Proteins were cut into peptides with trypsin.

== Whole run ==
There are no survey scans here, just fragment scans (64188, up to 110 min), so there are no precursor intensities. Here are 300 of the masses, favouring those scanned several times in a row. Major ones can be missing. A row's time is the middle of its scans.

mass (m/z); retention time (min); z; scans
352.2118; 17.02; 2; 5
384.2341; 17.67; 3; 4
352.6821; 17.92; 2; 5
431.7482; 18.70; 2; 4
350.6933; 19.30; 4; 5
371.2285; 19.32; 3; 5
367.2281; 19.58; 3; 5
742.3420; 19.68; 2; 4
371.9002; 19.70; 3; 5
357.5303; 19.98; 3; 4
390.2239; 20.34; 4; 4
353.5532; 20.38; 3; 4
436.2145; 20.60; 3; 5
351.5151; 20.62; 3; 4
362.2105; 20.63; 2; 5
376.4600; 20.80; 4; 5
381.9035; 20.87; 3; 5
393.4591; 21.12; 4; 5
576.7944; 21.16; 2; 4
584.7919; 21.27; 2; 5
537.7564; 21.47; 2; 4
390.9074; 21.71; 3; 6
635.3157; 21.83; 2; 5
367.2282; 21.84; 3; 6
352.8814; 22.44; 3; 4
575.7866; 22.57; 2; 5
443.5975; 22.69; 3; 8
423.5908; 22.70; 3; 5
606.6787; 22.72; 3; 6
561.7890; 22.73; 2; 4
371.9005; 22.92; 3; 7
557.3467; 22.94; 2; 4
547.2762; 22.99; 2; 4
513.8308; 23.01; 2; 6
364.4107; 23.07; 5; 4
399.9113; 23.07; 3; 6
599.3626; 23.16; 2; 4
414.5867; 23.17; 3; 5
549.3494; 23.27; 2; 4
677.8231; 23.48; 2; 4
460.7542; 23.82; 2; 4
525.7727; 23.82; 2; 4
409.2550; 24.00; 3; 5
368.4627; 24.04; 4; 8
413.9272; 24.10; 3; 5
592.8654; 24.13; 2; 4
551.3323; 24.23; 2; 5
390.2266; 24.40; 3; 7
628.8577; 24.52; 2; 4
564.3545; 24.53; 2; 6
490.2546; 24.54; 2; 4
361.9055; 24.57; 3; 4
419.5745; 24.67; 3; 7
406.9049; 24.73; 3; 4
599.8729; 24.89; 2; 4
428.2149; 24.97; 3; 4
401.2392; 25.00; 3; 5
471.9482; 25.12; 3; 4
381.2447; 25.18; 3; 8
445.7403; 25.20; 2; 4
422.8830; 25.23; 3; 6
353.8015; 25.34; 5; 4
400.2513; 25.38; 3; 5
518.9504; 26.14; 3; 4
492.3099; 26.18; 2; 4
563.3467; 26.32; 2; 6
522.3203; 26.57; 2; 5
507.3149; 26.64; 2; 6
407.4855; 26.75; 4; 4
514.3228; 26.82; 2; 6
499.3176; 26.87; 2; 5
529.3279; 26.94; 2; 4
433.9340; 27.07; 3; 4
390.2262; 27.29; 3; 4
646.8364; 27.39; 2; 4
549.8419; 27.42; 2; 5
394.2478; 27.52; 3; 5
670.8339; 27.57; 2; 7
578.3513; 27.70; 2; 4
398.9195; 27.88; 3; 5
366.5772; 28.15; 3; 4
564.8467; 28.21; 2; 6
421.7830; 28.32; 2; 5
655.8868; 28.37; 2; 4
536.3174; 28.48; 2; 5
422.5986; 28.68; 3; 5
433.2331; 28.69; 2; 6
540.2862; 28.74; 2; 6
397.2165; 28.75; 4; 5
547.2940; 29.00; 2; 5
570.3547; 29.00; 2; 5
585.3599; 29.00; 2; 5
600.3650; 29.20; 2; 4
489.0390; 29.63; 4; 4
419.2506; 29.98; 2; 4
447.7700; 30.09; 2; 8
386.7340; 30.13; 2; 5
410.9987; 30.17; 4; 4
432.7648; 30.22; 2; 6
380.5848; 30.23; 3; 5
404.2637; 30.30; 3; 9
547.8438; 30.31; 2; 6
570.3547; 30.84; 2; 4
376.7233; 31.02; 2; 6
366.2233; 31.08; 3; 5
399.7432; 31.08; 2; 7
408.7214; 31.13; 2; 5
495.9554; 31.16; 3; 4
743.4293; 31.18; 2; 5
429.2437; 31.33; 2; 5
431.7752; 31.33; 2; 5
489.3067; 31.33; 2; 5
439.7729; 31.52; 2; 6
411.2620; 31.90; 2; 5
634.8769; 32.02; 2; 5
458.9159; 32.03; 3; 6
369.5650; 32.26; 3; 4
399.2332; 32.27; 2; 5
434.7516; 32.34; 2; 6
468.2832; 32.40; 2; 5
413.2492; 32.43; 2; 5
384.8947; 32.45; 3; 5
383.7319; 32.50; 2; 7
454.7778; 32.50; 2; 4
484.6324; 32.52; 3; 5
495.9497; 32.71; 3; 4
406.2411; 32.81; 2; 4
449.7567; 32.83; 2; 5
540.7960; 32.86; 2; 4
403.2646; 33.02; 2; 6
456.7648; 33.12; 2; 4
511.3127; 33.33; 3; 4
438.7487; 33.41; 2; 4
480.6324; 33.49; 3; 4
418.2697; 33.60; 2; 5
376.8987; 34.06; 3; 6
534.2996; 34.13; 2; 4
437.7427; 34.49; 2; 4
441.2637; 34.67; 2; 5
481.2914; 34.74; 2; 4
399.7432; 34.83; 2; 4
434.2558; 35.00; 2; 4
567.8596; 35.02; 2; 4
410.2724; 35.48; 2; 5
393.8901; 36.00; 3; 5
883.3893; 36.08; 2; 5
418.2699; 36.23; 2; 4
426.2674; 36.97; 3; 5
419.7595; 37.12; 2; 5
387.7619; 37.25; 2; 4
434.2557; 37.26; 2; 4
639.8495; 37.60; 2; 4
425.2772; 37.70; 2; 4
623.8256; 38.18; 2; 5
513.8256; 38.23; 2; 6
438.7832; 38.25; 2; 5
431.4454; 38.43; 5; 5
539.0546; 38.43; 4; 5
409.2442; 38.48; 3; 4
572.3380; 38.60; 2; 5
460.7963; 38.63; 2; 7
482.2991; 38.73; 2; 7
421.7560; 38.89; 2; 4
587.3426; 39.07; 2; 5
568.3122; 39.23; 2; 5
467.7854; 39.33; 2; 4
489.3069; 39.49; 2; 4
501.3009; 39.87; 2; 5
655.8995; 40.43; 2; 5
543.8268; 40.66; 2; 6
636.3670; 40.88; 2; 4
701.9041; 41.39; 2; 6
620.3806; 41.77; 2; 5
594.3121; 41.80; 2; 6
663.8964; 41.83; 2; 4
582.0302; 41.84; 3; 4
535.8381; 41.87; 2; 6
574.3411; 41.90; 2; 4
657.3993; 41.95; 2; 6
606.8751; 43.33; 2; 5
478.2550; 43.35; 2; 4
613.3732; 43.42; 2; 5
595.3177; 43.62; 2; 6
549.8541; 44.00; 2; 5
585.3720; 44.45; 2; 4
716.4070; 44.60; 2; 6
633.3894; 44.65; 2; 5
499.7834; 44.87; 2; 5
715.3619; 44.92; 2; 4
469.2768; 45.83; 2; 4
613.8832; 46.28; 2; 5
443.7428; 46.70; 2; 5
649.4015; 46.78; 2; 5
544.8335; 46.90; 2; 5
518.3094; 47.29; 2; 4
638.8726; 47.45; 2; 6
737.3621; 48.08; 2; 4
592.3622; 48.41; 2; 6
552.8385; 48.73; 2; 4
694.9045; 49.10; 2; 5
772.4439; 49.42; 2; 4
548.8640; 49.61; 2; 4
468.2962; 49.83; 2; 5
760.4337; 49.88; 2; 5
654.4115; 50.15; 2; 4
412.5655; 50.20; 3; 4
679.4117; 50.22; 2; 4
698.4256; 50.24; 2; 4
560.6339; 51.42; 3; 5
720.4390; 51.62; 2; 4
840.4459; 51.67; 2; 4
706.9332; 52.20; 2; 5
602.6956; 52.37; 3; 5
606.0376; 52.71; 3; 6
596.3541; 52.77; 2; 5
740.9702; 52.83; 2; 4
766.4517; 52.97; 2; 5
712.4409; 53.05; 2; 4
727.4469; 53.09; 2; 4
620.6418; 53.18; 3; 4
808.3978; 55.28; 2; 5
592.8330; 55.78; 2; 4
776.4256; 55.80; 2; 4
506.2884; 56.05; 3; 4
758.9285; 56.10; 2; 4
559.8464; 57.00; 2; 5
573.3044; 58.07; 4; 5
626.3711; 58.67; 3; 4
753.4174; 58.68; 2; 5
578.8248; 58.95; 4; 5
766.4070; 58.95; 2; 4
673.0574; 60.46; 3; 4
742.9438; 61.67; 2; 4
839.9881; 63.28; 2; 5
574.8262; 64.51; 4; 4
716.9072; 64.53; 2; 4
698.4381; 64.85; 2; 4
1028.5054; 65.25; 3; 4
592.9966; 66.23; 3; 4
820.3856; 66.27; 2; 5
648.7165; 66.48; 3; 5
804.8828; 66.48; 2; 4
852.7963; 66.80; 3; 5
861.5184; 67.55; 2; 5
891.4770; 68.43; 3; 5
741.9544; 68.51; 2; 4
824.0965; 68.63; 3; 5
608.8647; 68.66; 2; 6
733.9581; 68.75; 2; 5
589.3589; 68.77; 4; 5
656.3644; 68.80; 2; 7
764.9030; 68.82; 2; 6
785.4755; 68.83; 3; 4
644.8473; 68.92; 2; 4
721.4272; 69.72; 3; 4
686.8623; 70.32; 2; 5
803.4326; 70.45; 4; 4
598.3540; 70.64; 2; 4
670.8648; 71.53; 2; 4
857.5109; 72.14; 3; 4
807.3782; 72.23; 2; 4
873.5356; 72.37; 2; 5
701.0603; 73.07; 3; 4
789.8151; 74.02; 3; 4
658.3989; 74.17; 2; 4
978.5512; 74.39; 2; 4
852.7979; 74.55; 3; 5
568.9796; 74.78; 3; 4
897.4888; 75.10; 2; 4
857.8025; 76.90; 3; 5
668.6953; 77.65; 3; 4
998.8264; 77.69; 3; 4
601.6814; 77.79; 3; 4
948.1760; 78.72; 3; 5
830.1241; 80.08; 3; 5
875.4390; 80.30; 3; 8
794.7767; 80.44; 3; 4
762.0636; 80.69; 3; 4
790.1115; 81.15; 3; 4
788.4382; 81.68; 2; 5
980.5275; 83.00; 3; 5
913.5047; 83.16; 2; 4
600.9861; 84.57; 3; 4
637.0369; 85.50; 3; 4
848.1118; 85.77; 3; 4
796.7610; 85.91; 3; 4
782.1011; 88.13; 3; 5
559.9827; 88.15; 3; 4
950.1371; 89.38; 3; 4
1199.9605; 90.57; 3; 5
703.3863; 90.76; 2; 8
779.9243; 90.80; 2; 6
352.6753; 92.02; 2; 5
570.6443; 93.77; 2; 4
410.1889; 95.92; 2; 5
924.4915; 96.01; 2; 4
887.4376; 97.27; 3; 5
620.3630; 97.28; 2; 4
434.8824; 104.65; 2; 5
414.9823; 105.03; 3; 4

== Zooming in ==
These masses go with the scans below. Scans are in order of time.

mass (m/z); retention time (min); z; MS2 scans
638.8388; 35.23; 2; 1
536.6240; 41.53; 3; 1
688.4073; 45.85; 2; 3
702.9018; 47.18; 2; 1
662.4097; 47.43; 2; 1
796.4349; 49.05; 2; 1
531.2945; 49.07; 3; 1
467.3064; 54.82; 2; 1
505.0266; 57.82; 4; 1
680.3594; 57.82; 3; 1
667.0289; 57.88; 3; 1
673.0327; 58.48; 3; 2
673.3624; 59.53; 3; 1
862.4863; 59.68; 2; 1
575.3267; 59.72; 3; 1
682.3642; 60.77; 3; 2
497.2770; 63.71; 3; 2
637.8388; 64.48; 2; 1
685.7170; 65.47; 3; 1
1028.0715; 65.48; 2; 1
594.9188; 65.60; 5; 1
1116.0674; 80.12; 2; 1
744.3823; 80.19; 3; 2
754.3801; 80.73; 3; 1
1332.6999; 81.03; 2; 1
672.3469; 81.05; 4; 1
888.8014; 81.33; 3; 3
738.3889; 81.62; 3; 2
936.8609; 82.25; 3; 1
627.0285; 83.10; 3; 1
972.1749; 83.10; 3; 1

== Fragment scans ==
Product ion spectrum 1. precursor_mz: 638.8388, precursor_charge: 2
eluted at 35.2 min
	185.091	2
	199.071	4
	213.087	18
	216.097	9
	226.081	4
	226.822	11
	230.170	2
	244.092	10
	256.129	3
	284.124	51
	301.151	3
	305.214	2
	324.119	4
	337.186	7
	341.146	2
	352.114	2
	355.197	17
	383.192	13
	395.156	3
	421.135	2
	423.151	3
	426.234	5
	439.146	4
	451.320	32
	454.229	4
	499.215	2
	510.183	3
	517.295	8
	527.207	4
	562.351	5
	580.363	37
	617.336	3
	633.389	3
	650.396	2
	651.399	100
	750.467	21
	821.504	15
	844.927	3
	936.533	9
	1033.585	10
Proposed peptide: NEPDAVAEK(tmtpro)
Estimated probability: 99%
Lower-ranked matches: -
Annotation:
651.40,y3+
284.12,internal-PDA
580.36,y2+
451.32,y1+
750.47,y4+
213.09,internal-PD
821.50,y5+
383.19,internal-PDAV
1033.59,y7+
244.09,b2+
216.10,a2+
936.53,y6+
517.30,y7++
562.35,y2-H2O+
324.12,b3-NH3+
527.21,b5+
454.23,internal-PDAVA
439.15,b4-NH3+
226.08,b2-H2O+
510.18,b5-NH3+
633.39,y3-H2O+
305.21,whole tag
185.09,internal-PD-CO
499.22,a5+
341.15,b3+

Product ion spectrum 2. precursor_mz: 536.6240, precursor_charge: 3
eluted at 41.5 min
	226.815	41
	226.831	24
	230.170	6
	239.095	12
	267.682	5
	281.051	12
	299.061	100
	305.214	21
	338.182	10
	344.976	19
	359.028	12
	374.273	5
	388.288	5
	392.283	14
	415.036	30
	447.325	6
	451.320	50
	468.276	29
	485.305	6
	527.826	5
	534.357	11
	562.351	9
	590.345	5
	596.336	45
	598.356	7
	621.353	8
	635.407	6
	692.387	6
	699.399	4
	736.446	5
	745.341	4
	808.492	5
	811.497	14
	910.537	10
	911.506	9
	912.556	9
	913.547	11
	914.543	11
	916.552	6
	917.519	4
Proposed peptide: (tmtpro)-YQPSETM(ox)K(tmtpro)
Estimated probability: 99%
Lower-ranked matches: -
Annotation:
451.32,y1+
596.34,b2+
468.28,b1+
305.21,whole tag
534.36,y2-CH4SO+
338.18,y6+++
598.36,y2+
635.41,y3-CH4SO+
699.40,y3+

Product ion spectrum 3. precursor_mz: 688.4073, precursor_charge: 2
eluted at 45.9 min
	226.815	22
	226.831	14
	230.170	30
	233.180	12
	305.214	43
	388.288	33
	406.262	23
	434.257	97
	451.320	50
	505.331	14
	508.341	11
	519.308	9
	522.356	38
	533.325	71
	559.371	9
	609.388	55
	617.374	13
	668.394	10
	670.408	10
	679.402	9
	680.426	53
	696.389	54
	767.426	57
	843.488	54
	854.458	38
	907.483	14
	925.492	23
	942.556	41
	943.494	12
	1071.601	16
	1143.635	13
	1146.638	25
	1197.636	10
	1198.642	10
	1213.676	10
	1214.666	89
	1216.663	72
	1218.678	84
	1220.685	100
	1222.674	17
Proposed peptide: (tmtpro)-EVYASAK(tmtpro)
Estimated probability: 99%
Lower-ranked matches: -
Annotation:
434.26,b1+
533.33,b2+
767.43,b4+
609.39,y3+
696.39,b3+
843.49,y5+
680.43,y4+
451.32,y1+
305.21,whole tag
942.56,y6+
522.36,y2+
854.46,b5+
406.26,a1+
925.49,b6+
907.48,b6-H2O+
505.33,a2+
668.39,a3+
679.40,precursor-H2O++

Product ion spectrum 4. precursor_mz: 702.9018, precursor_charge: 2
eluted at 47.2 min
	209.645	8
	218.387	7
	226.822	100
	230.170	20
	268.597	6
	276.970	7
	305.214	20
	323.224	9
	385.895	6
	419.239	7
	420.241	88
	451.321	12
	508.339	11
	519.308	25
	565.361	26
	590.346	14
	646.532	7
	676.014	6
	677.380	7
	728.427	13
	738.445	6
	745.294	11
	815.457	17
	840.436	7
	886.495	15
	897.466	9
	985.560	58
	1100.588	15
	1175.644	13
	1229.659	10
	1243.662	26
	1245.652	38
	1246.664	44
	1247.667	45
Proposed peptide: (tmtpro)-N(deam)VASYGGK(tmtpro)
Estimated probability: 99%
Lower-ranked matches: -
Annotation:
420.24,b1+
985.56,y7+
565.36,y3+
519.31,b2+
305.21,whole tag
815.46,y5+
886.50,y6+
590.35,b3+
728.43,y4+
451.32,y1+
508.34,y2+
897.47,b6+
677.38,b4+
840.44,b5+

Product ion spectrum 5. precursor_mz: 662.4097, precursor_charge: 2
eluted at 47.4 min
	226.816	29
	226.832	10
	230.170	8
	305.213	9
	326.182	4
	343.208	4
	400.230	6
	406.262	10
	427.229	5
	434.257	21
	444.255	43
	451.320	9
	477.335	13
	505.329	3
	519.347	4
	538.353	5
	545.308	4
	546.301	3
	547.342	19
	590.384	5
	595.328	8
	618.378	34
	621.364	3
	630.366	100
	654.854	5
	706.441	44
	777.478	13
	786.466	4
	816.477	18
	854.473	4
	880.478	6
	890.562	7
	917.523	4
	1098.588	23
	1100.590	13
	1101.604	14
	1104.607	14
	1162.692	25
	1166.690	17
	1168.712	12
Proposed peptide: (tmtpro)-ELAPASK(tmtpro)
Estimated probability: 98%
Lower-ranked matches: -
Annotation:
706.44,y4+
618.38,b3+
434.26,b1+
547.34,b2+
777.48,y5+
406.26,a1+
305.21,whole tag
451.32,y1+
890.56,y6+
538.35,y2+
590.38,a3+
519.35,a2+
786.47,b5+

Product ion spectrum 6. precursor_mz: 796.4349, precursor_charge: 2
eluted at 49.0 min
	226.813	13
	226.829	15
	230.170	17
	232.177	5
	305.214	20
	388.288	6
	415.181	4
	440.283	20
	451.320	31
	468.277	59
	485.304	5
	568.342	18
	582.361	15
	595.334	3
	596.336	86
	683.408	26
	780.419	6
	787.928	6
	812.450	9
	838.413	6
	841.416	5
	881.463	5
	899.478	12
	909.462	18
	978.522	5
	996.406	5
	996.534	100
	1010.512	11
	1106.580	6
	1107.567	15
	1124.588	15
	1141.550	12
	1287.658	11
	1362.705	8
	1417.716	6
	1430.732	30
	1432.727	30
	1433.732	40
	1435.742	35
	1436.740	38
Compared with scan 2, the neutral mass is about 15.99 Da lighter. Shared peaks include scan 2's b1+, b2+ and y1+. Shifted by that mass: scan 2's y2+ to 582.36, y3+ to 683.41.
Proposed peptide: (tmtpro)-YQPSETMK(tmtpro)
Estimated probability: 99%
Lower-ranked matches: -
Annotation:
996.53,y6+
596.34,b2+
468.28,b1+
451.32,y1+
683.41,y3+
440.28,a1+
305.21,whole tag
909.46,b5+
568.34,a2+
582.36,y2+
1107.57,y7-NH3+
1124.59,y7+
1141.55,b7+
899.48,y5+
1010.51,b6+
812.45,y4+
787.93,precursor-NH3++
1106.58,y7-H2O+
780.42,b4+
881.46,y5-H2O+
978.52,y6-H2O+
415.18,internal-PSET

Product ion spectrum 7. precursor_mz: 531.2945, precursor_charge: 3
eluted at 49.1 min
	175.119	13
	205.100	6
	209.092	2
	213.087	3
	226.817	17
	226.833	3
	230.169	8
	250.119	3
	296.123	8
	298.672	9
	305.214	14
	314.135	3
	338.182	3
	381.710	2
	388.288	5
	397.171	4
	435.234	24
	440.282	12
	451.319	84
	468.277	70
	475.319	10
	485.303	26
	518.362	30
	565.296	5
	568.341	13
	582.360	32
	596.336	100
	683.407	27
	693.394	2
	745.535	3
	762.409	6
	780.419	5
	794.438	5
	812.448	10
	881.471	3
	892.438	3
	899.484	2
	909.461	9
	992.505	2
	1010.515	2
The same neutral mass as scan 6, at another charge and at about the same time. Recurring here: scan 6's b4+, b5+, b6+, y1+, y2+, y3+, y4+ and y5+.
Proposed peptide: (tmtpro)-YQPSETMK(tmtpro)
Estimated probability: 99%
Lower-ranked matches: -
Annotation:
596.34,b2+
451.32,y1+
468.28,b1+
582.36,y2+
683.41,y3+
305.21,whole tag
568.34,a2+
440.28,a1+
812.45,y4+
909.46,b5+
296.12,internal-PSE-H2O
762.41,b4-H2O+
780.42,b4+
794.44,y4-H2O+
881.47,y5-H2O+
314.14,internal-PSE
892.44,b5-NH3+
899.48,y5+
992.51,b6-H2O+
693.39,b3+
1010.52,b6+

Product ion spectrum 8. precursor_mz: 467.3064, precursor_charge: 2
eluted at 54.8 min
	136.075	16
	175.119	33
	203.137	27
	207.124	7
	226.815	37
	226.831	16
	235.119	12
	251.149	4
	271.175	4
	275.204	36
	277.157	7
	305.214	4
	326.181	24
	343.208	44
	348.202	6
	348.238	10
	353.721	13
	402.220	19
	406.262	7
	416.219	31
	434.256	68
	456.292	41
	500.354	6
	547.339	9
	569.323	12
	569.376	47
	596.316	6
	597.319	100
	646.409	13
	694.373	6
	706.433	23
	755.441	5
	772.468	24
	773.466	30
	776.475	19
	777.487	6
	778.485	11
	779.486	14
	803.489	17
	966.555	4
Proposed peptide: unassigned
Several fragments fit a peptide of similar m/z: (tmtpro)-EYPHLIPAR (3+), giving y1+ 175.12, y3+ 343.21, y4+ 456.29, y5+ 569.38, b2+ 597.32, b3+ 694.37, y6+ 706.43, y7+ 803.49, y8+ 966.56

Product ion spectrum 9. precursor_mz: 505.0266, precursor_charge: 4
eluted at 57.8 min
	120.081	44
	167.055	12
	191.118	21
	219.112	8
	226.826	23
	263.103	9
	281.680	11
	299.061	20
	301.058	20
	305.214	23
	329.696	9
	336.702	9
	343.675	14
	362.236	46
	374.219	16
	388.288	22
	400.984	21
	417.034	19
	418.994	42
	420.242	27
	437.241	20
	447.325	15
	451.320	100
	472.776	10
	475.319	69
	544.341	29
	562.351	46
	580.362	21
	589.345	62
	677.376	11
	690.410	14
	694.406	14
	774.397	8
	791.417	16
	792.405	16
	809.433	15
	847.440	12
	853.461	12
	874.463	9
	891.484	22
Proposed peptide: (tmtpro)-GLSQGSGVAFDNEK(tmtpro)
Estimated probability: 99%
Lower-ranked matches: -
Annotation:
451.32,y1+
475.32,b2+
362.24,b1+
562.35,b3+
120.08,Imm-F
544.34,b3-H2O+
305.21,whole tag
891.48,b7+
580.36,y2+
191.12,internal-AF-CO
792.41,y4-NH3+
791.42,y4-H2O+
809.43,y4+
447.33,a2+
690.41,b4+
694.41,y3+
677.38,y3-NH3+
281.68,y2-H2O++
263.10,internal-FD
874.46,b7-NH3+
219.11,internal-AF

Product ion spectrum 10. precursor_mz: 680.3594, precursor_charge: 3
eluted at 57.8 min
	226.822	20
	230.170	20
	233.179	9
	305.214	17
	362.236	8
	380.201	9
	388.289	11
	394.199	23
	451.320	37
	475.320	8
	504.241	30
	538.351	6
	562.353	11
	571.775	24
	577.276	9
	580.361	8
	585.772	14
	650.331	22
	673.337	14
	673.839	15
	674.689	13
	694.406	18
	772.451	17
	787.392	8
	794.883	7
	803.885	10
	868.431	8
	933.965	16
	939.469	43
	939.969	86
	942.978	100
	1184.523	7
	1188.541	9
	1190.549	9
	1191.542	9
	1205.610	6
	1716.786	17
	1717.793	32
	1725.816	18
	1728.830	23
Proposed peptide: (tmtpro)-GLSQGSGVAFDNEK(tmtpro), carrying a sodium ion in place of a proton (+21.982 Da) at an undetermined site
Estimated probability: 40%
Lower-ranked matches: -
Annotation:
451.32,y1+
694.41,y3+
305.21,whole tag
674.69,precursor-NH3+++
562.35,b3+
475.32,b2+
362.24,b1+
580.36,y2+
1205.61,y8+

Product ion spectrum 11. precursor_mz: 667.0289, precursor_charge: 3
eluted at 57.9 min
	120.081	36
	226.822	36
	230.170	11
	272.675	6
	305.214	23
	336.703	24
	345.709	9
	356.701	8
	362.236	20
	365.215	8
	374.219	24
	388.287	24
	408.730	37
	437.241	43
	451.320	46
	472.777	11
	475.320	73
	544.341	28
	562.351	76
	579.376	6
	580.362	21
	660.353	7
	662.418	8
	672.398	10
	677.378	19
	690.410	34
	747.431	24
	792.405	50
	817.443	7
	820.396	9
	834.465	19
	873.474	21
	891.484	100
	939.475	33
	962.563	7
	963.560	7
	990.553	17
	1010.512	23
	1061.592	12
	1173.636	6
Relative to scan 9, this peptide measures about 18.01 Da lighter. Recurring here: scan 9's b1+, b2+, b3+, b4+, b7+, y1+ and y2+.
Proposed peptide: (tmtpro)-GLSQGSGVAFD(-h2o)NEK(tmtpro)
Estimated probability: 85%
Lower-ranked matches: -
Annotation:
891.48,b7+
562.35,b3+
475.32,b2+
451.32,y1+
120.08,Imm-F
690.41,b4+
544.34,b3-H2O+
747.43,b5+
305.21,whole tag
873.47,b7-H2O+
580.36,y2+
362.24,b1+
834.47,b6+
677.38,y3-NH3+
990.55,b8+
1061.59,b9+
672.40,b4-H2O+
662.42,a4+
963.56,a8+ isotope
962.56,a8+
817.44,b6-NH3+

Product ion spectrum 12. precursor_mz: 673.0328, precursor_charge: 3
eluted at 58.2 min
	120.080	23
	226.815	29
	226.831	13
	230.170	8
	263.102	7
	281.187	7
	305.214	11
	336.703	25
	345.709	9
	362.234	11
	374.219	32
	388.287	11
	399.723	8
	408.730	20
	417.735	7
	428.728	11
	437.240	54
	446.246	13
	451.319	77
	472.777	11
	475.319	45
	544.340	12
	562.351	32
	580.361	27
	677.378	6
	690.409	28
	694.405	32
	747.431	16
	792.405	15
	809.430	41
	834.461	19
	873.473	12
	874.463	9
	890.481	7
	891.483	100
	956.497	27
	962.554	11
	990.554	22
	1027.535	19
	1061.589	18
Same neutral mass as scan 9, in a different charge state and at about the same time. Shared peaks include that scan's b2+, b3+, b4+, b7+, y1+, y2+, y3+ and y4+.
Proposed peptide: (tmtpro)-GLSQGSGVAFDNEK(tmtpro)
Estimated probability: 99%
Lower-ranked matches: -
Annotation:
891.48,b7+
451.32,y1+
475.32,b2+
809.43,y4+
562.35,b3+
694.41,y3+
690.41,b4+
956.50,y5+
580.36,y2+
120.08,Imm-F
990.55,b8+
834.46,b6+
1027.54,y6+
1061.59,b9+
747.43,b5+
792.41,y4-NH3+
873.47,b7-H2O+
544.34,b3-H2O+
962.55,a8+
305.21,whole tag
362.23,b1+
874.46,b7-NH3+
263.10,internal-FD
677.38,y3-NH3+

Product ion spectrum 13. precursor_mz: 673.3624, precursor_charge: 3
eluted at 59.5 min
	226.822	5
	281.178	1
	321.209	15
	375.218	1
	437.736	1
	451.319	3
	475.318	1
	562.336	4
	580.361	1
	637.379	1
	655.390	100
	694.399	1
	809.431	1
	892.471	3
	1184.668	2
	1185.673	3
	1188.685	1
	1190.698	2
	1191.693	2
Compared with scan 9, the neutral mass is about 0.99 Da heavier. Shared peaks include that scan's b2+, y1+, y2+, y3+ and y4+. Moved by the same mass: that scan's b7+ to 892.47.
Proposed peptide: (tmtpro)-GLSQ(deam)GSGVAFDNEK(tmtpro)
Estimated probability: 80%
Lower-ranked matches: -
Annotation:
892.47,b7+
451.32,y1+
694.40,y3+
475.32,b2+
809.43,y4+
580.36,y2+

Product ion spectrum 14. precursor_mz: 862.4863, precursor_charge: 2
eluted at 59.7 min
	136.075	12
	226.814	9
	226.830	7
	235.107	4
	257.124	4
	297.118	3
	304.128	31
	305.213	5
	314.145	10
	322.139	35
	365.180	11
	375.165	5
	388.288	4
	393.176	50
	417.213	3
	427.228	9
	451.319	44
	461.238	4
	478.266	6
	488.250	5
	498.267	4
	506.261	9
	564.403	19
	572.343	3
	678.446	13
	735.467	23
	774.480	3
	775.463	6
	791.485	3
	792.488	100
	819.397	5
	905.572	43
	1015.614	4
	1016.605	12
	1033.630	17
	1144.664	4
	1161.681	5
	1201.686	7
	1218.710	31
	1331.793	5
Proposed peptide: ASYAIGQQIGGNLK(tmtpro)
Estimated probability: 98%
Lower-ranked matches: -
Annotation:
792.49,y5+
393.18,b4+
451.32,y1+
905.57,y6+
322.14,b3+
1218.71,y9+
304.13,b3-H2O+
735.47,y4+
564.40,y2+
1033.63,y7+
678.45,y3+
1016.61,y7-NH3+
136.08,Imm-Y
365.18,a4+
314.15,internal-GQQ
506.26,b5+
427.23,internal-IGQQ
1201.69,y9-NH3+
478.27,a5+
775.46,y5-NH3+
375.17,b4-H2O+
1331.79,y10+
305.21,whole tag
1161.68,y8+
819.40,b8+
488.25,b5-H2O+
235.11,internal-YA
1144.66,y8-NH3+
257.12,internal-QQ

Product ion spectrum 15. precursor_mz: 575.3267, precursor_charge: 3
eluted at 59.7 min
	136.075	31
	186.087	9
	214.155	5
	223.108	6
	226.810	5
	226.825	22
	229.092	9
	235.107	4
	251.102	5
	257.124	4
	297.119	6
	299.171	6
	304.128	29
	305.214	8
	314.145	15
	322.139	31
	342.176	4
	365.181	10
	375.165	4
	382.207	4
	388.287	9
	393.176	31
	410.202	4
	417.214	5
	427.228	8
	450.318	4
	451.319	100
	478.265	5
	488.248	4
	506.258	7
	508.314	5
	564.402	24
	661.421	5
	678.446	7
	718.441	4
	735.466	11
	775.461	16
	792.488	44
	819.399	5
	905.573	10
Same neutral mass as scan 14, in a different charge state and at about the same time. Shared peaks include scan 14's b5+, b8+, y1+, y2+, y3+, y4+, y5+ and y6+.
Proposed peptide: ASYAIGQQIGGNLK(tmtpro)
Estimated probability: 99%
Lower-ranked matches: -
Annotation:
451.32,y1+
792.49,y5+
393.18,b4+
136.08,Imm-Y
322.14,b3+
304.13,b3-H2O+
564.40,y2+
775.46,y5-NH3+
314.15,internal-GQQ
735.47,y4+
905.57,y6+
365.18,a4+
229.09,internal-GGN
186.09,internal-GQ
427.23,internal-IGQQ
305.21,whole tag
678.45,y3+
506.26,b5+
299.17,internal-IGQ
223.11,internal-SY-CO
251.10,internal-SY
819.40,b8+
478.27,a5+
661.42,y3-NH3+
375.17,b4-H2O+
342.18,internal-IGGN
488.25,b5-H2O+
235.11,internal-YA
257.12,internal-QQ
718.44,y4-NH3+

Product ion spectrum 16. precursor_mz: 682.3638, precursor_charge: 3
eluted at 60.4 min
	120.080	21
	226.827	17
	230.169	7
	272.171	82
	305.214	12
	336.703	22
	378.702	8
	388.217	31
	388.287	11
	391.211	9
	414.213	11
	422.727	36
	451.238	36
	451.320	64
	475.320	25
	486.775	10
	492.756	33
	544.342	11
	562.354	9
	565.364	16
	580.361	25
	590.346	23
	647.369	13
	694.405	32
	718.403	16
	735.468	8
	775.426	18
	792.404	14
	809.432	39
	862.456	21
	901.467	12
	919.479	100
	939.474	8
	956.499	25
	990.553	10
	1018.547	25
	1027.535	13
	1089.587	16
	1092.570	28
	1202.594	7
Against scan 9, the neutral mass is about 27.99 Da heavier. Recurring here: scan 9's b2+, y1+, y2+, y3+ and y4+. Shifted by that mass: that scan's b3+ to 590.35, b4+ to 718.40, b7+ to 919.48.
Proposed peptide: (tmtpro)-GLS(fo)QGSGVAFDNEK(tmtpro)
Estimated probability: 90%
Lower-ranked matches: -
Annotation:
919.48,b7+
451.32,y1+
809.43,y4+
694.41,y3+
475.32,b2+
580.36,y2+
956.50,y5+
1018.55,b8+
590.35,b3+
120.08,Imm-F
862.46,b6+
775.43,b5+
1089.59,b9+
718.40,b4+
792.40,y4-NH3+
1027.54,y6+
901.47,b7-H2O+
305.21,whole tag
990.55,a8+
562.35,a3+
939.47,y5-NH3+

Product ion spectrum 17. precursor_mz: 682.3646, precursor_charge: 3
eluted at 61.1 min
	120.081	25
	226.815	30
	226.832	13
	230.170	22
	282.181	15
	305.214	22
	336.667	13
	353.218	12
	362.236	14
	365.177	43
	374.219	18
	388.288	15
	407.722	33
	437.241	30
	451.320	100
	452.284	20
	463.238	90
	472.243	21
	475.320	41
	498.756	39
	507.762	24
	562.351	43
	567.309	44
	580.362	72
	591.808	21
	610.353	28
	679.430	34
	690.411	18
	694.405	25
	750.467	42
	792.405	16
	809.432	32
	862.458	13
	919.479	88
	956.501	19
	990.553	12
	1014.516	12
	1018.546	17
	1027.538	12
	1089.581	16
The same precursor as scan 16. A modification may sit on another residue here, which would move the fragments between the two sites. Recurring here: that scan's b8+, b9+, y1+, y2+, y3+, y4+, y5+ and y6+.
Proposed peptide: (tmtpro)-GLSQGS(fo)GVAFDNEK(tmtpro)
Estimated probability: 90%
Lower-ranked matches: -
Annotation:
451.32,y1+
919.48,b7+
580.36,y2+
562.35,b3+
475.32,b2+
809.43,y4+
694.41,y3+
120.08,Imm-F
305.21,whole tag
956.50,y5+
690.41,b4+
1018.55,b8+
792.41,y4-NH3+
1089.58,b9+
362.24,b1+
862.46,b6+
1027.54,y6+
990.55,a8+

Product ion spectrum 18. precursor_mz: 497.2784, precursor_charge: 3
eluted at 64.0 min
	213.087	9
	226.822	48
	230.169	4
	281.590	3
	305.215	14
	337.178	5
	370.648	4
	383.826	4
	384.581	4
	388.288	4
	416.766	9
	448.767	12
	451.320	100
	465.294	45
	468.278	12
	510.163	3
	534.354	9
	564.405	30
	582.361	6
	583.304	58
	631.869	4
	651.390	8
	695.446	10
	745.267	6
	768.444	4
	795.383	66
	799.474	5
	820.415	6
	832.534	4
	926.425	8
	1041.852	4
Proposed peptide: (tmtpro)-YDPDMLK(tmtpro)
Estimated probability: 95%
Lower-ranked matches: -
Annotation:
451.32,y1+
795.38,b4+
583.30,b2+
564.41,y2+
305.22,whole tag
468.28,b1+
695.45,y3+
213.09,internal-DP
926.43,b5+

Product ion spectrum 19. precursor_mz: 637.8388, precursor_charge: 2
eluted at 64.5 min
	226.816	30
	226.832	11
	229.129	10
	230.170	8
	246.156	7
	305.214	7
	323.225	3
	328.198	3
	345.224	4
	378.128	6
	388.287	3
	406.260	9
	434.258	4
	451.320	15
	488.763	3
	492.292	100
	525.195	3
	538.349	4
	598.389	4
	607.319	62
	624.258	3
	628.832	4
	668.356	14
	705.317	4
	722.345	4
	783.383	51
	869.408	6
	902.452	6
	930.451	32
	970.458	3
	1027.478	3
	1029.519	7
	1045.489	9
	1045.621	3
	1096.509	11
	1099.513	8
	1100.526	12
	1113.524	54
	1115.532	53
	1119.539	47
Proposed peptide: (tmtpro)-TFDDFVAR
Estimated probability: 99%
Lower-ranked matches: -
Annotation:
492.29,y4+
607.32,y5+
783.38,b4+
930.45,b5+
668.36,b3+
229.13,y2-NH3+
406.26,b1+
1029.52,b6+
305.21,whole tag
246.16,y2+
869.41,y7+
902.45,a5+
378.13,internal-FDD
628.83,precursor-H2O++
345.22,y3+
722.35,y6+
705.32,y6-NH3+
328.20,y3-NH3+
525.20,internal-FDDF

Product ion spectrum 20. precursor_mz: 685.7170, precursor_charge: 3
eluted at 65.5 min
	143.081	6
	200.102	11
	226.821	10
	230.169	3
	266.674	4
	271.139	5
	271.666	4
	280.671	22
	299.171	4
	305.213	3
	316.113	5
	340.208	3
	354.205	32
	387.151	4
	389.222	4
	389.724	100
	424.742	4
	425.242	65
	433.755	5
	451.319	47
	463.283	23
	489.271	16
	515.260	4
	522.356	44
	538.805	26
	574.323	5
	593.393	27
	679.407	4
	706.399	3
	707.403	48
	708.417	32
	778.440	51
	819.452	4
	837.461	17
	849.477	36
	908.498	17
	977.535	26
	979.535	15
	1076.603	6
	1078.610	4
Proposed peptide: (tmtpro)-GTPFAAQVAAEDAAK(tmtpro)
Estimated probability: 99%
Lower-ranked matches: -
Annotation:
778.44,b5+
707.40,b4+
451.32,y1+
522.36,y2+
849.48,b6+
708.42,y4+
593.39,y3+
977.54,b7+
463.28,b2+
908.50,y6+
837.46,y5+
979.54,y7+
200.10,internal-AQ
1076.60,b8+
143.08,internal-AA
271.14,internal-AAQ
316.11,internal-AED
299.17,internal-AQV
819.45,y5-H2O+
679.41,a4+
515.26,internal-PFAAQ
387.15,internal-AAED
1078.61,y8+
305.21,whole tag

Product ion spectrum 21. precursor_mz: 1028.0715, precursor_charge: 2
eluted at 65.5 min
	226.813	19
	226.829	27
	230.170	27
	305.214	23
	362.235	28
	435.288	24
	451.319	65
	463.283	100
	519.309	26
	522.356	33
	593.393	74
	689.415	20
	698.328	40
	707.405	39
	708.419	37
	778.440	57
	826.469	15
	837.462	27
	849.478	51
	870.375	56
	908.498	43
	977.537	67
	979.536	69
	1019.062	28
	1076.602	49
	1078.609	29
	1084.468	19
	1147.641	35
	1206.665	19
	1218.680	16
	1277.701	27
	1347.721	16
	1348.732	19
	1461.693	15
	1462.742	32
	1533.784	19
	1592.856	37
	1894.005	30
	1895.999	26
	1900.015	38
The same neutral mass as scan 20, in a different charge state and at about the same time. The peaks in common include scan 20's y1+, y2+, y3+, y4+, y5+, y6+, y7+ and y8+.
Proposed peptide: (tmtpro)-GTPFAAQVAAEDAAK(tmtpro)
Estimated probability: 99%
Lower-ranked matches: -
Annotation:
463.28,b2+
593.39,y3+
979.54,y7+
977.54,b7+
451.32,y1+
778.44,b5+
849.48,b6+
1076.60,b8+
908.50,y6+
707.41,b4+
708.42,y4+
1592.86,y13+
1147.64,b9+
522.36,y2+
1462.74,b12+
1078.61,y8+
362.24,b1+
1019.06,precursor-H2O++
837.46,y5+
1277.70,y10+
435.29,a2+
305.21,whole tag
1348.73,y11+
1533.78,b13+
1206.67,y9+
1347.72,b11+
1218.68,b10+
Probably mixed in: (tmtpro)-VDGLHYFSDNK(tmtpro)DVDGDQTYMR (3+), giving b2+ 519.31, b4+ 689.42, y5+ 698.33, b5+ 826.47, y7+ 870.38, y9+ 1084.47

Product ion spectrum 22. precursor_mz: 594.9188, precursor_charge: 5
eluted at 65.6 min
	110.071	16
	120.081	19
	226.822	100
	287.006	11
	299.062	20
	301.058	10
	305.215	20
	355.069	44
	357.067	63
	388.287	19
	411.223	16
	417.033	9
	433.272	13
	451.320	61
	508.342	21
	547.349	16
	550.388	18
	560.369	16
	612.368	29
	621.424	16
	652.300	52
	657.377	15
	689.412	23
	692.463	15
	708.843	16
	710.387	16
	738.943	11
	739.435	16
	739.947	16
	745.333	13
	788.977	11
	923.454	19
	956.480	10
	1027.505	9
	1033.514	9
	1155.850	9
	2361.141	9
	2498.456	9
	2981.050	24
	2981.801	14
Proposed peptide: (tmtpro)-NNEFNHENLQLGINEAHALGK(tmtpro)
Estimated probability: 90%
Lower-ranked matches: -
Annotation:
451.32,y1+
652.30,b8++
508.34,y2+
305.22,whole tag
120.08,Imm-F
923.45,b5+
110.07,Imm-H
708.84,b9++
621.42,y3+
657.38,y10++
692.46,y4+
1027.51,b15-NH3++

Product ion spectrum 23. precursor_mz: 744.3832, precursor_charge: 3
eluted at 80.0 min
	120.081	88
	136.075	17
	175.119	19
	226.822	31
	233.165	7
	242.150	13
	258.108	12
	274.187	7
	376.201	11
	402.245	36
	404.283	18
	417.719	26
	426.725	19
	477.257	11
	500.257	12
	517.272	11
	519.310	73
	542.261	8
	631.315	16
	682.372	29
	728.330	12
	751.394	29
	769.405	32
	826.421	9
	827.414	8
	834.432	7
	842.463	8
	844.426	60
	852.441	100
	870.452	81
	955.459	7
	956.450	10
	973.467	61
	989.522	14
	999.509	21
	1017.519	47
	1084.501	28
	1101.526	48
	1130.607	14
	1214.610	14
Proposed peptide: (tmtpro)-VDYSTFLQEVNNDQVR
Estimated probability: 99%
Lower-ranked matches: -
Annotation:
852.44,b5-H2O+
120.08,Imm-F
870.45,b5+
519.31,b2+
973.47,y8+
844.43,y7+
1101.53,y9+
1017.52,b6+
402.25,y3+
769.41,b4+
682.37,b3+
751.39,b4-H2O+
1084.50,y9-NH3+
999.51,b6-H2O+
175.12,y1+
404.28,b1+
136.08,Imm-Y
631.32,y5+
1130.61,b7+
989.52,a6+
1214.61,y10+
242.15,internal-LQ
728.33,y6-NH3+
258.11,internal-QE
517.27,y4+
956.45,y8-NH3+
826.42,y7-H2O+
542.26,y9-H2O++
274.19,y2+
955.46,y8-H2O+

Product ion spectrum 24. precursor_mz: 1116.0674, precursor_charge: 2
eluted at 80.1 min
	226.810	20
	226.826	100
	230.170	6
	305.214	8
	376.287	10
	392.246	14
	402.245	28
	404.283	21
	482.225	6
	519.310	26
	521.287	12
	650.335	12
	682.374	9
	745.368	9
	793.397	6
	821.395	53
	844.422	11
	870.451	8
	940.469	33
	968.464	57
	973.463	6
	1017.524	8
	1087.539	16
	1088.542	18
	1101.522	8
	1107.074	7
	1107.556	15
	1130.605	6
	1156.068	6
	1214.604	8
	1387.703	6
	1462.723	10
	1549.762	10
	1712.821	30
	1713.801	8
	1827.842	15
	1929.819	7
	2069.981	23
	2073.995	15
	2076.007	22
Same neutral mass as scan 23, at another charge and at about the same time. Shared peaks include that scan's b5+, b6+, b7+, y3+, y7+, y8+, y9+ and y10+.
Proposed peptide: (tmtpro)-VDYSTFLQEVNNDQVR
Estimated probability: 99%
Lower-ranked matches: -
Annotation:
1712.82,y14+
402.25,y3+
519.31,b2+
404.28,b1+
1107.56,precursor-NH3++
1827.84,y15+
844.42,y7+
1549.76,y13+
376.29,a1+
1462.72,y12+
745.37,y6+
682.37,b3+
870.45,b5+
1214.60,y10+
1101.52,y9+
1017.52,b6+
305.21,whole tag
1107.07,precursor-H2O++
1387.70,b9+
973.46,y8+
1130.61,b7+

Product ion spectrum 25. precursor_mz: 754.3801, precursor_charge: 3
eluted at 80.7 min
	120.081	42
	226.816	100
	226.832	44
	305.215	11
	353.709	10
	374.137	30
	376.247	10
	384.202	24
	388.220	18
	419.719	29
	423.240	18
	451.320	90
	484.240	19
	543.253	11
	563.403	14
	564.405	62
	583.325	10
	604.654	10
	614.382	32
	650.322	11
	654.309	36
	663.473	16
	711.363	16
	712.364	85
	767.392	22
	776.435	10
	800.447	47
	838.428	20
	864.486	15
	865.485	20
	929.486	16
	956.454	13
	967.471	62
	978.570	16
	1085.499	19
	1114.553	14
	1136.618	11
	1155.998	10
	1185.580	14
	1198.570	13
Proposed peptide: (tmtpro)-SM(ox)DLAEFAFEGEYK(tmtpro)
Estimated probability: 99%
Lower-ranked matches: -
Annotation:
451.32,y1+
967.47,b6+
800.45,y4+
120.08,Imm-F
654.31,b3+
614.38,y2+
767.39,b4+
838.43,b5+
929.49,y5+
1185.58,b8+
305.22,whole tag
Probably mixed in: (tmtpro)-MFEPM(ox)ELTNDAVIK(tmtpro) (3+), giving y2+ 564.41, b2+ 583.33, y3+ 663.47, b3+ 712.36, b5+ 956.45, b6+ 1085.50

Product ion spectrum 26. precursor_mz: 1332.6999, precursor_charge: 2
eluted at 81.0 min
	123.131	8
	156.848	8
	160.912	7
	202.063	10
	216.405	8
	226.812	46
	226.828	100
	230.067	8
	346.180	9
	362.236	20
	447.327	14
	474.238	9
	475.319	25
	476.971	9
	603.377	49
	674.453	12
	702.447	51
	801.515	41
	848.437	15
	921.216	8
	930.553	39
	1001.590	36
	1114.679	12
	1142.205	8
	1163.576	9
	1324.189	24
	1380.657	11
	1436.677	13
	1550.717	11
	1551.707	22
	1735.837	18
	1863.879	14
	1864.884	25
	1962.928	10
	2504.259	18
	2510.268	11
Proposed peptide: (tmtpro)-GIQVVEAINGATTEEGAFVQGNR
Estimated probability: 99%
Lower-ranked matches: -
Annotation:
702.45,b4+
603.38,b3+
801.52,b5+
930.55,b6+
1001.59,b7+
1864.88,y18+ isotope
475.32,b2+
1324.19,precursor-NH3++
362.24,b1+
848.44,y8+
1863.88,y18+
447.33,a2+
1436.68,y14+
1114.68,b8+
674.45,a4+
1550.72,y15+
1962.93,y19+
474.24,y4+
346.18,y3+

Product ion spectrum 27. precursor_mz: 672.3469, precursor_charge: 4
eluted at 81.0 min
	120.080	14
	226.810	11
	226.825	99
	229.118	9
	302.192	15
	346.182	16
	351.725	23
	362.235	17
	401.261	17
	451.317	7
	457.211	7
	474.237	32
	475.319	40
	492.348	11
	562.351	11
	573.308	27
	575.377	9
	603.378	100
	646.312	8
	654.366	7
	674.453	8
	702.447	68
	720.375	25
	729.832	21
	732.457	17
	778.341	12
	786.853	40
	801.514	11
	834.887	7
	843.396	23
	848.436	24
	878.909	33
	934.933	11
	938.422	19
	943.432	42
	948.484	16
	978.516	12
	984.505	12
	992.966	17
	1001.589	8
Compared with scan 26, the neutral mass is about 21.97 Da heavier. Recurring here: scan 26's b2+, b3+, b4+, b5+, b7+, y3+, y4+ and y8+.
Proposed peptide: (tmtpro)-GIQVVEAINGATTEEGAFVQGNR with a sodium ion in place of a proton (+21.982 Da); the site is not settled
Estimated probability: 90%
Lower-ranked matches: -
Annotation:
603.38,b3+
702.45,b4+
943.43,y18++
786.85,y15++
475.32,b2+
878.91,y17++
474.24,y4+
573.31,y5+
720.38,y6+
848.44,y8+
843.40,y16++
729.83,y14++
362.24,b1+
992.97,y19++
346.18,y3+
120.08,Imm-F
778.34,y15-NH3++
801.51,b5+
229.12,internal-VE
575.38,a3+
1001.59,b7+
674.45,a4+
834.89,y16-NH3++
457.21,y4-NH3+

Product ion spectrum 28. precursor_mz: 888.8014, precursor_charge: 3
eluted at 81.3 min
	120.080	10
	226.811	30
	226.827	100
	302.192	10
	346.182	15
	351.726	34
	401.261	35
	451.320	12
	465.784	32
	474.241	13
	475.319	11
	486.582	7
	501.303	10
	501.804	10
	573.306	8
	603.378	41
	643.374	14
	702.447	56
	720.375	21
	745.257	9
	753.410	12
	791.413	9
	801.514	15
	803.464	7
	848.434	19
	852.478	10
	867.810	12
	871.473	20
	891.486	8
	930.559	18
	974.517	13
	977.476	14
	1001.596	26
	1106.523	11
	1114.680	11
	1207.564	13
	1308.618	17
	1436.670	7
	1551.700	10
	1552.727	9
Same neutral mass as scan 26, at another charge and at about the same time. Shared peaks include that scan's b5+, b6+, b7+, b8+, y3+, y4+, y8+ and y14+.
Proposed peptide: (tmtpro)-GIQVVEAINGATTEEGAFVQGNR
Estimated probability: 99%
Lower-ranked matches: -
Annotation:
702.45,b4+
603.38,b3+
1001.60,b7+
720.38,y6+
848.43,y8+
930.56,b6+
1308.62,y12+
346.18,y3+
801.51,b5+
977.48,y9+
474.24,y4+
1207.56,y11+
1114.68,b8+
1106.52,y10+
475.32,b2+
120.08,Imm-F
791.41,y7+
573.31,y5+
1436.67,y14+

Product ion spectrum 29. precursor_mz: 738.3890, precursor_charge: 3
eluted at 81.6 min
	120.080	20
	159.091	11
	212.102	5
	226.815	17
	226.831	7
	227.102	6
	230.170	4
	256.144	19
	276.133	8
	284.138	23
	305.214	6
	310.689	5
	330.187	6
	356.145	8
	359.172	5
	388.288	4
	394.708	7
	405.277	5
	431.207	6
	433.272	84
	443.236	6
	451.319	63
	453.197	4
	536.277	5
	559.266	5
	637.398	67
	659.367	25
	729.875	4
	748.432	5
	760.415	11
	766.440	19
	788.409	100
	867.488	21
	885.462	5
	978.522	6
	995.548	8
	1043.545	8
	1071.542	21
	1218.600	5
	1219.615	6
Proposed peptide: (tmtpro)-QPEEPWFQTEWK(tmtpro)
Estimated probability: 99%
Lower-ranked matches: -
Annotation:
788.41,b4+
433.27,b1+
637.40,y2+
451.32,y1+
659.37,b3+
284.14,internal-PW
867.49,y4+
1071.54,b6+
120.08,Imm-F
256.14,internal-PW-CO
766.44,y3+
159.09,Imm-W
760.42,a4+
1043.55,a6+
995.55,y5+
356.15,internal-PEE
276.13,internal-FQ
305.21,whole tag
431.21,internal-PWF
227.10,internal-PE
978.52,y5-NH3+
310.69,y2-NH3++
405.28,a1+
559.27,internal-PWFQ
885.46,b5+
748.43,y3-H2O+
1218.60,b7+
453.20,internal-PEEP

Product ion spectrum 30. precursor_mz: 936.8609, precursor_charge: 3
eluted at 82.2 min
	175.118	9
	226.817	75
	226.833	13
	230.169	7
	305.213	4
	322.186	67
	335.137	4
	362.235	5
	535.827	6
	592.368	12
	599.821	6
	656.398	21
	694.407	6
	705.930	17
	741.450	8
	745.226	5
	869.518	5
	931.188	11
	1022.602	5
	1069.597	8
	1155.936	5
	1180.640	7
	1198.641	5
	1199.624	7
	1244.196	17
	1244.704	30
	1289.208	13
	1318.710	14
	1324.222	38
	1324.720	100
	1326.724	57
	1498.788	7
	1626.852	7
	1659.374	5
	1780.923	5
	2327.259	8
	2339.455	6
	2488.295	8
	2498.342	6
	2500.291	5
Proposed peptide: (tmtpro)-GK(tmtpro)EFIQVAEEAEK(tmtpro)DFR
Estimated probability: 99%
Lower-ranked matches: -
Annotation:
322.19,y2+
1244.70,b14++ isotope
656.40,b6++
705.93,b7++
1244.20,b14++
592.37,b5++
931.19,precursor-NH3+++
175.12,y1+
1069.60,y6+
741.45,b8++
599.82,y7++
535.83,b4++
362.24,b1+
869.52,y4+
1198.64,y7+
305.21,whole tag

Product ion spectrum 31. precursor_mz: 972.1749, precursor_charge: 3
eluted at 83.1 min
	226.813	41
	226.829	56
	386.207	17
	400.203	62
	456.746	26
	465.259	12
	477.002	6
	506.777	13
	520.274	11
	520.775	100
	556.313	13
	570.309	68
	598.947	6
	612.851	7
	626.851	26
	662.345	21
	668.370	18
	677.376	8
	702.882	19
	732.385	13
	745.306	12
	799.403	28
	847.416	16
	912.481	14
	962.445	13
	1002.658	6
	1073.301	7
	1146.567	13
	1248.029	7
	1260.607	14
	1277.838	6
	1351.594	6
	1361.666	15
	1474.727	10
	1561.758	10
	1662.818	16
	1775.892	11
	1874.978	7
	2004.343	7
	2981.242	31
Proposed peptide: (tmtpro)-NNEHIQVITSLTNALDDESVIER
Estimated probability: 99%
Lower-ranked matches: -
Annotation:
520.78,b6++
570.31,b7++
400.20,b4++
799.40,b4+
626.85,b8++
456.75,b5++
662.35,b3+
668.37,b9-H2O++
847.42,y7+
1662.82,y15+
1361.67,y12+
1260.61,y11+
912.48,b5+
732.39,y6+
962.45,y8+
1146.57,y10+
1775.89,y16+
1561.76,y14+
1474.73,y13+
677.38,b9++
1874.98,y17+

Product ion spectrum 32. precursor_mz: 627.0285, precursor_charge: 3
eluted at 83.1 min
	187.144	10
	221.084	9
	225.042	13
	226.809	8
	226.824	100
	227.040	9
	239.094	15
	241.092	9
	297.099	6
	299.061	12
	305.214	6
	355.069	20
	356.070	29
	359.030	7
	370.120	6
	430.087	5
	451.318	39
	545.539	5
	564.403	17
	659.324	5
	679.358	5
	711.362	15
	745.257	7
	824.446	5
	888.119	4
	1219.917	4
Proposed peptide: no confident match

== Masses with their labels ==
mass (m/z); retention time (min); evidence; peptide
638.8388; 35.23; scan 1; NEPDAVAEK(tmtpro)
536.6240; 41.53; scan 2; (tmtpro)-YQPSETM(ox)K(tmtpro)
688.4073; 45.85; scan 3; (tmtpro)-EVYASAK(tmtpro)
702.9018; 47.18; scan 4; (tmtpro)-N(deam)VASYGGK(tmtpro)
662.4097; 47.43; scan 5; (tmtpro)-ELAPASK(tmtpro)
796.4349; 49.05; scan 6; (tmtpro)-YQPSETMK(tmtpro)
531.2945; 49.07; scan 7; (tmtpro)-YQPSETMK(tmtpro)
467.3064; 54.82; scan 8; unlabelled
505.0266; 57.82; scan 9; (tmtpro)-GLSQGSGVAFDNEK(tmtpro)
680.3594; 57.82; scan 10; (tmtpro)-GLSQGSGVAFDNEK(tmtpro) + a sodium ion in place of a proton (+21.982 Da) (site open) (only a guess)
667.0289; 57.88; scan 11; (tmtpro)-GLSQGSGVAFD(-h2o)NEK(tmtpro)
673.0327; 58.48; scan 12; (tmtpro)-GLSQGSGVAFDNEK(tmtpro)
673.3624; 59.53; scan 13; (tmtpro)-GLSQ(deam)GSGVAFDNEK(tmtpro) (uncertain)
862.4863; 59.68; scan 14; ASYAIGQQIGGNLK(tmtpro)
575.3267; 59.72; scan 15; ASYAIGQQIGGNLK(tmtpro)
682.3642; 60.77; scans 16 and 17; (tmtpro)-GLSQGS(fo)GVAFDNEK(tmtpro)
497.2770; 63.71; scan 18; (tmtpro)-YDPDMLK(tmtpro)
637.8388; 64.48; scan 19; (tmtpro)-TFDDFVAR
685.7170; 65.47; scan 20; (tmtpro)-GTPFAAQVAAEDAAK(tmtpro)
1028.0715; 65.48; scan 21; (tmtpro)-GTPFAAQVAAEDAAK(tmtpro)
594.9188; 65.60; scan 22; (tmtpro)-NNEFNHENLQLGINEAHALGK(tmtpro)
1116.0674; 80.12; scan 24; (tmtpro)-VDYSTFLQEVNNDQVR
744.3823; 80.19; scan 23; (tmtpro)-VDYSTFLQEVNNDQVR
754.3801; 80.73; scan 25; (tmtpro)-SM(ox)DLAEFAFEGEYK(tmtpro)
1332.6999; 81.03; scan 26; (tmtpro)-GIQVVEAINGATTEEGAFVQGNR
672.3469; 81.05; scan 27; (tmtpro)-GIQVVEAINGATTEEGAFVQGNR with a sodium ion in place of a proton (+21.982 Da) (unlocalised)
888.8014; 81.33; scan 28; (tmtpro)-GIQVVEAINGATTEEGAFVQGNR
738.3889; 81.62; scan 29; (tmtpro)-QPEEPWFQTEWK(tmtpro)
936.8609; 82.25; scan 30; (tmtpro)-GK(tmtpro)EFIQVAEEAEK(tmtpro)DFR
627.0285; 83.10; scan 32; unlabelled
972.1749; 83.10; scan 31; (tmtpro)-NNEHIQVITSLTNALDDESVIER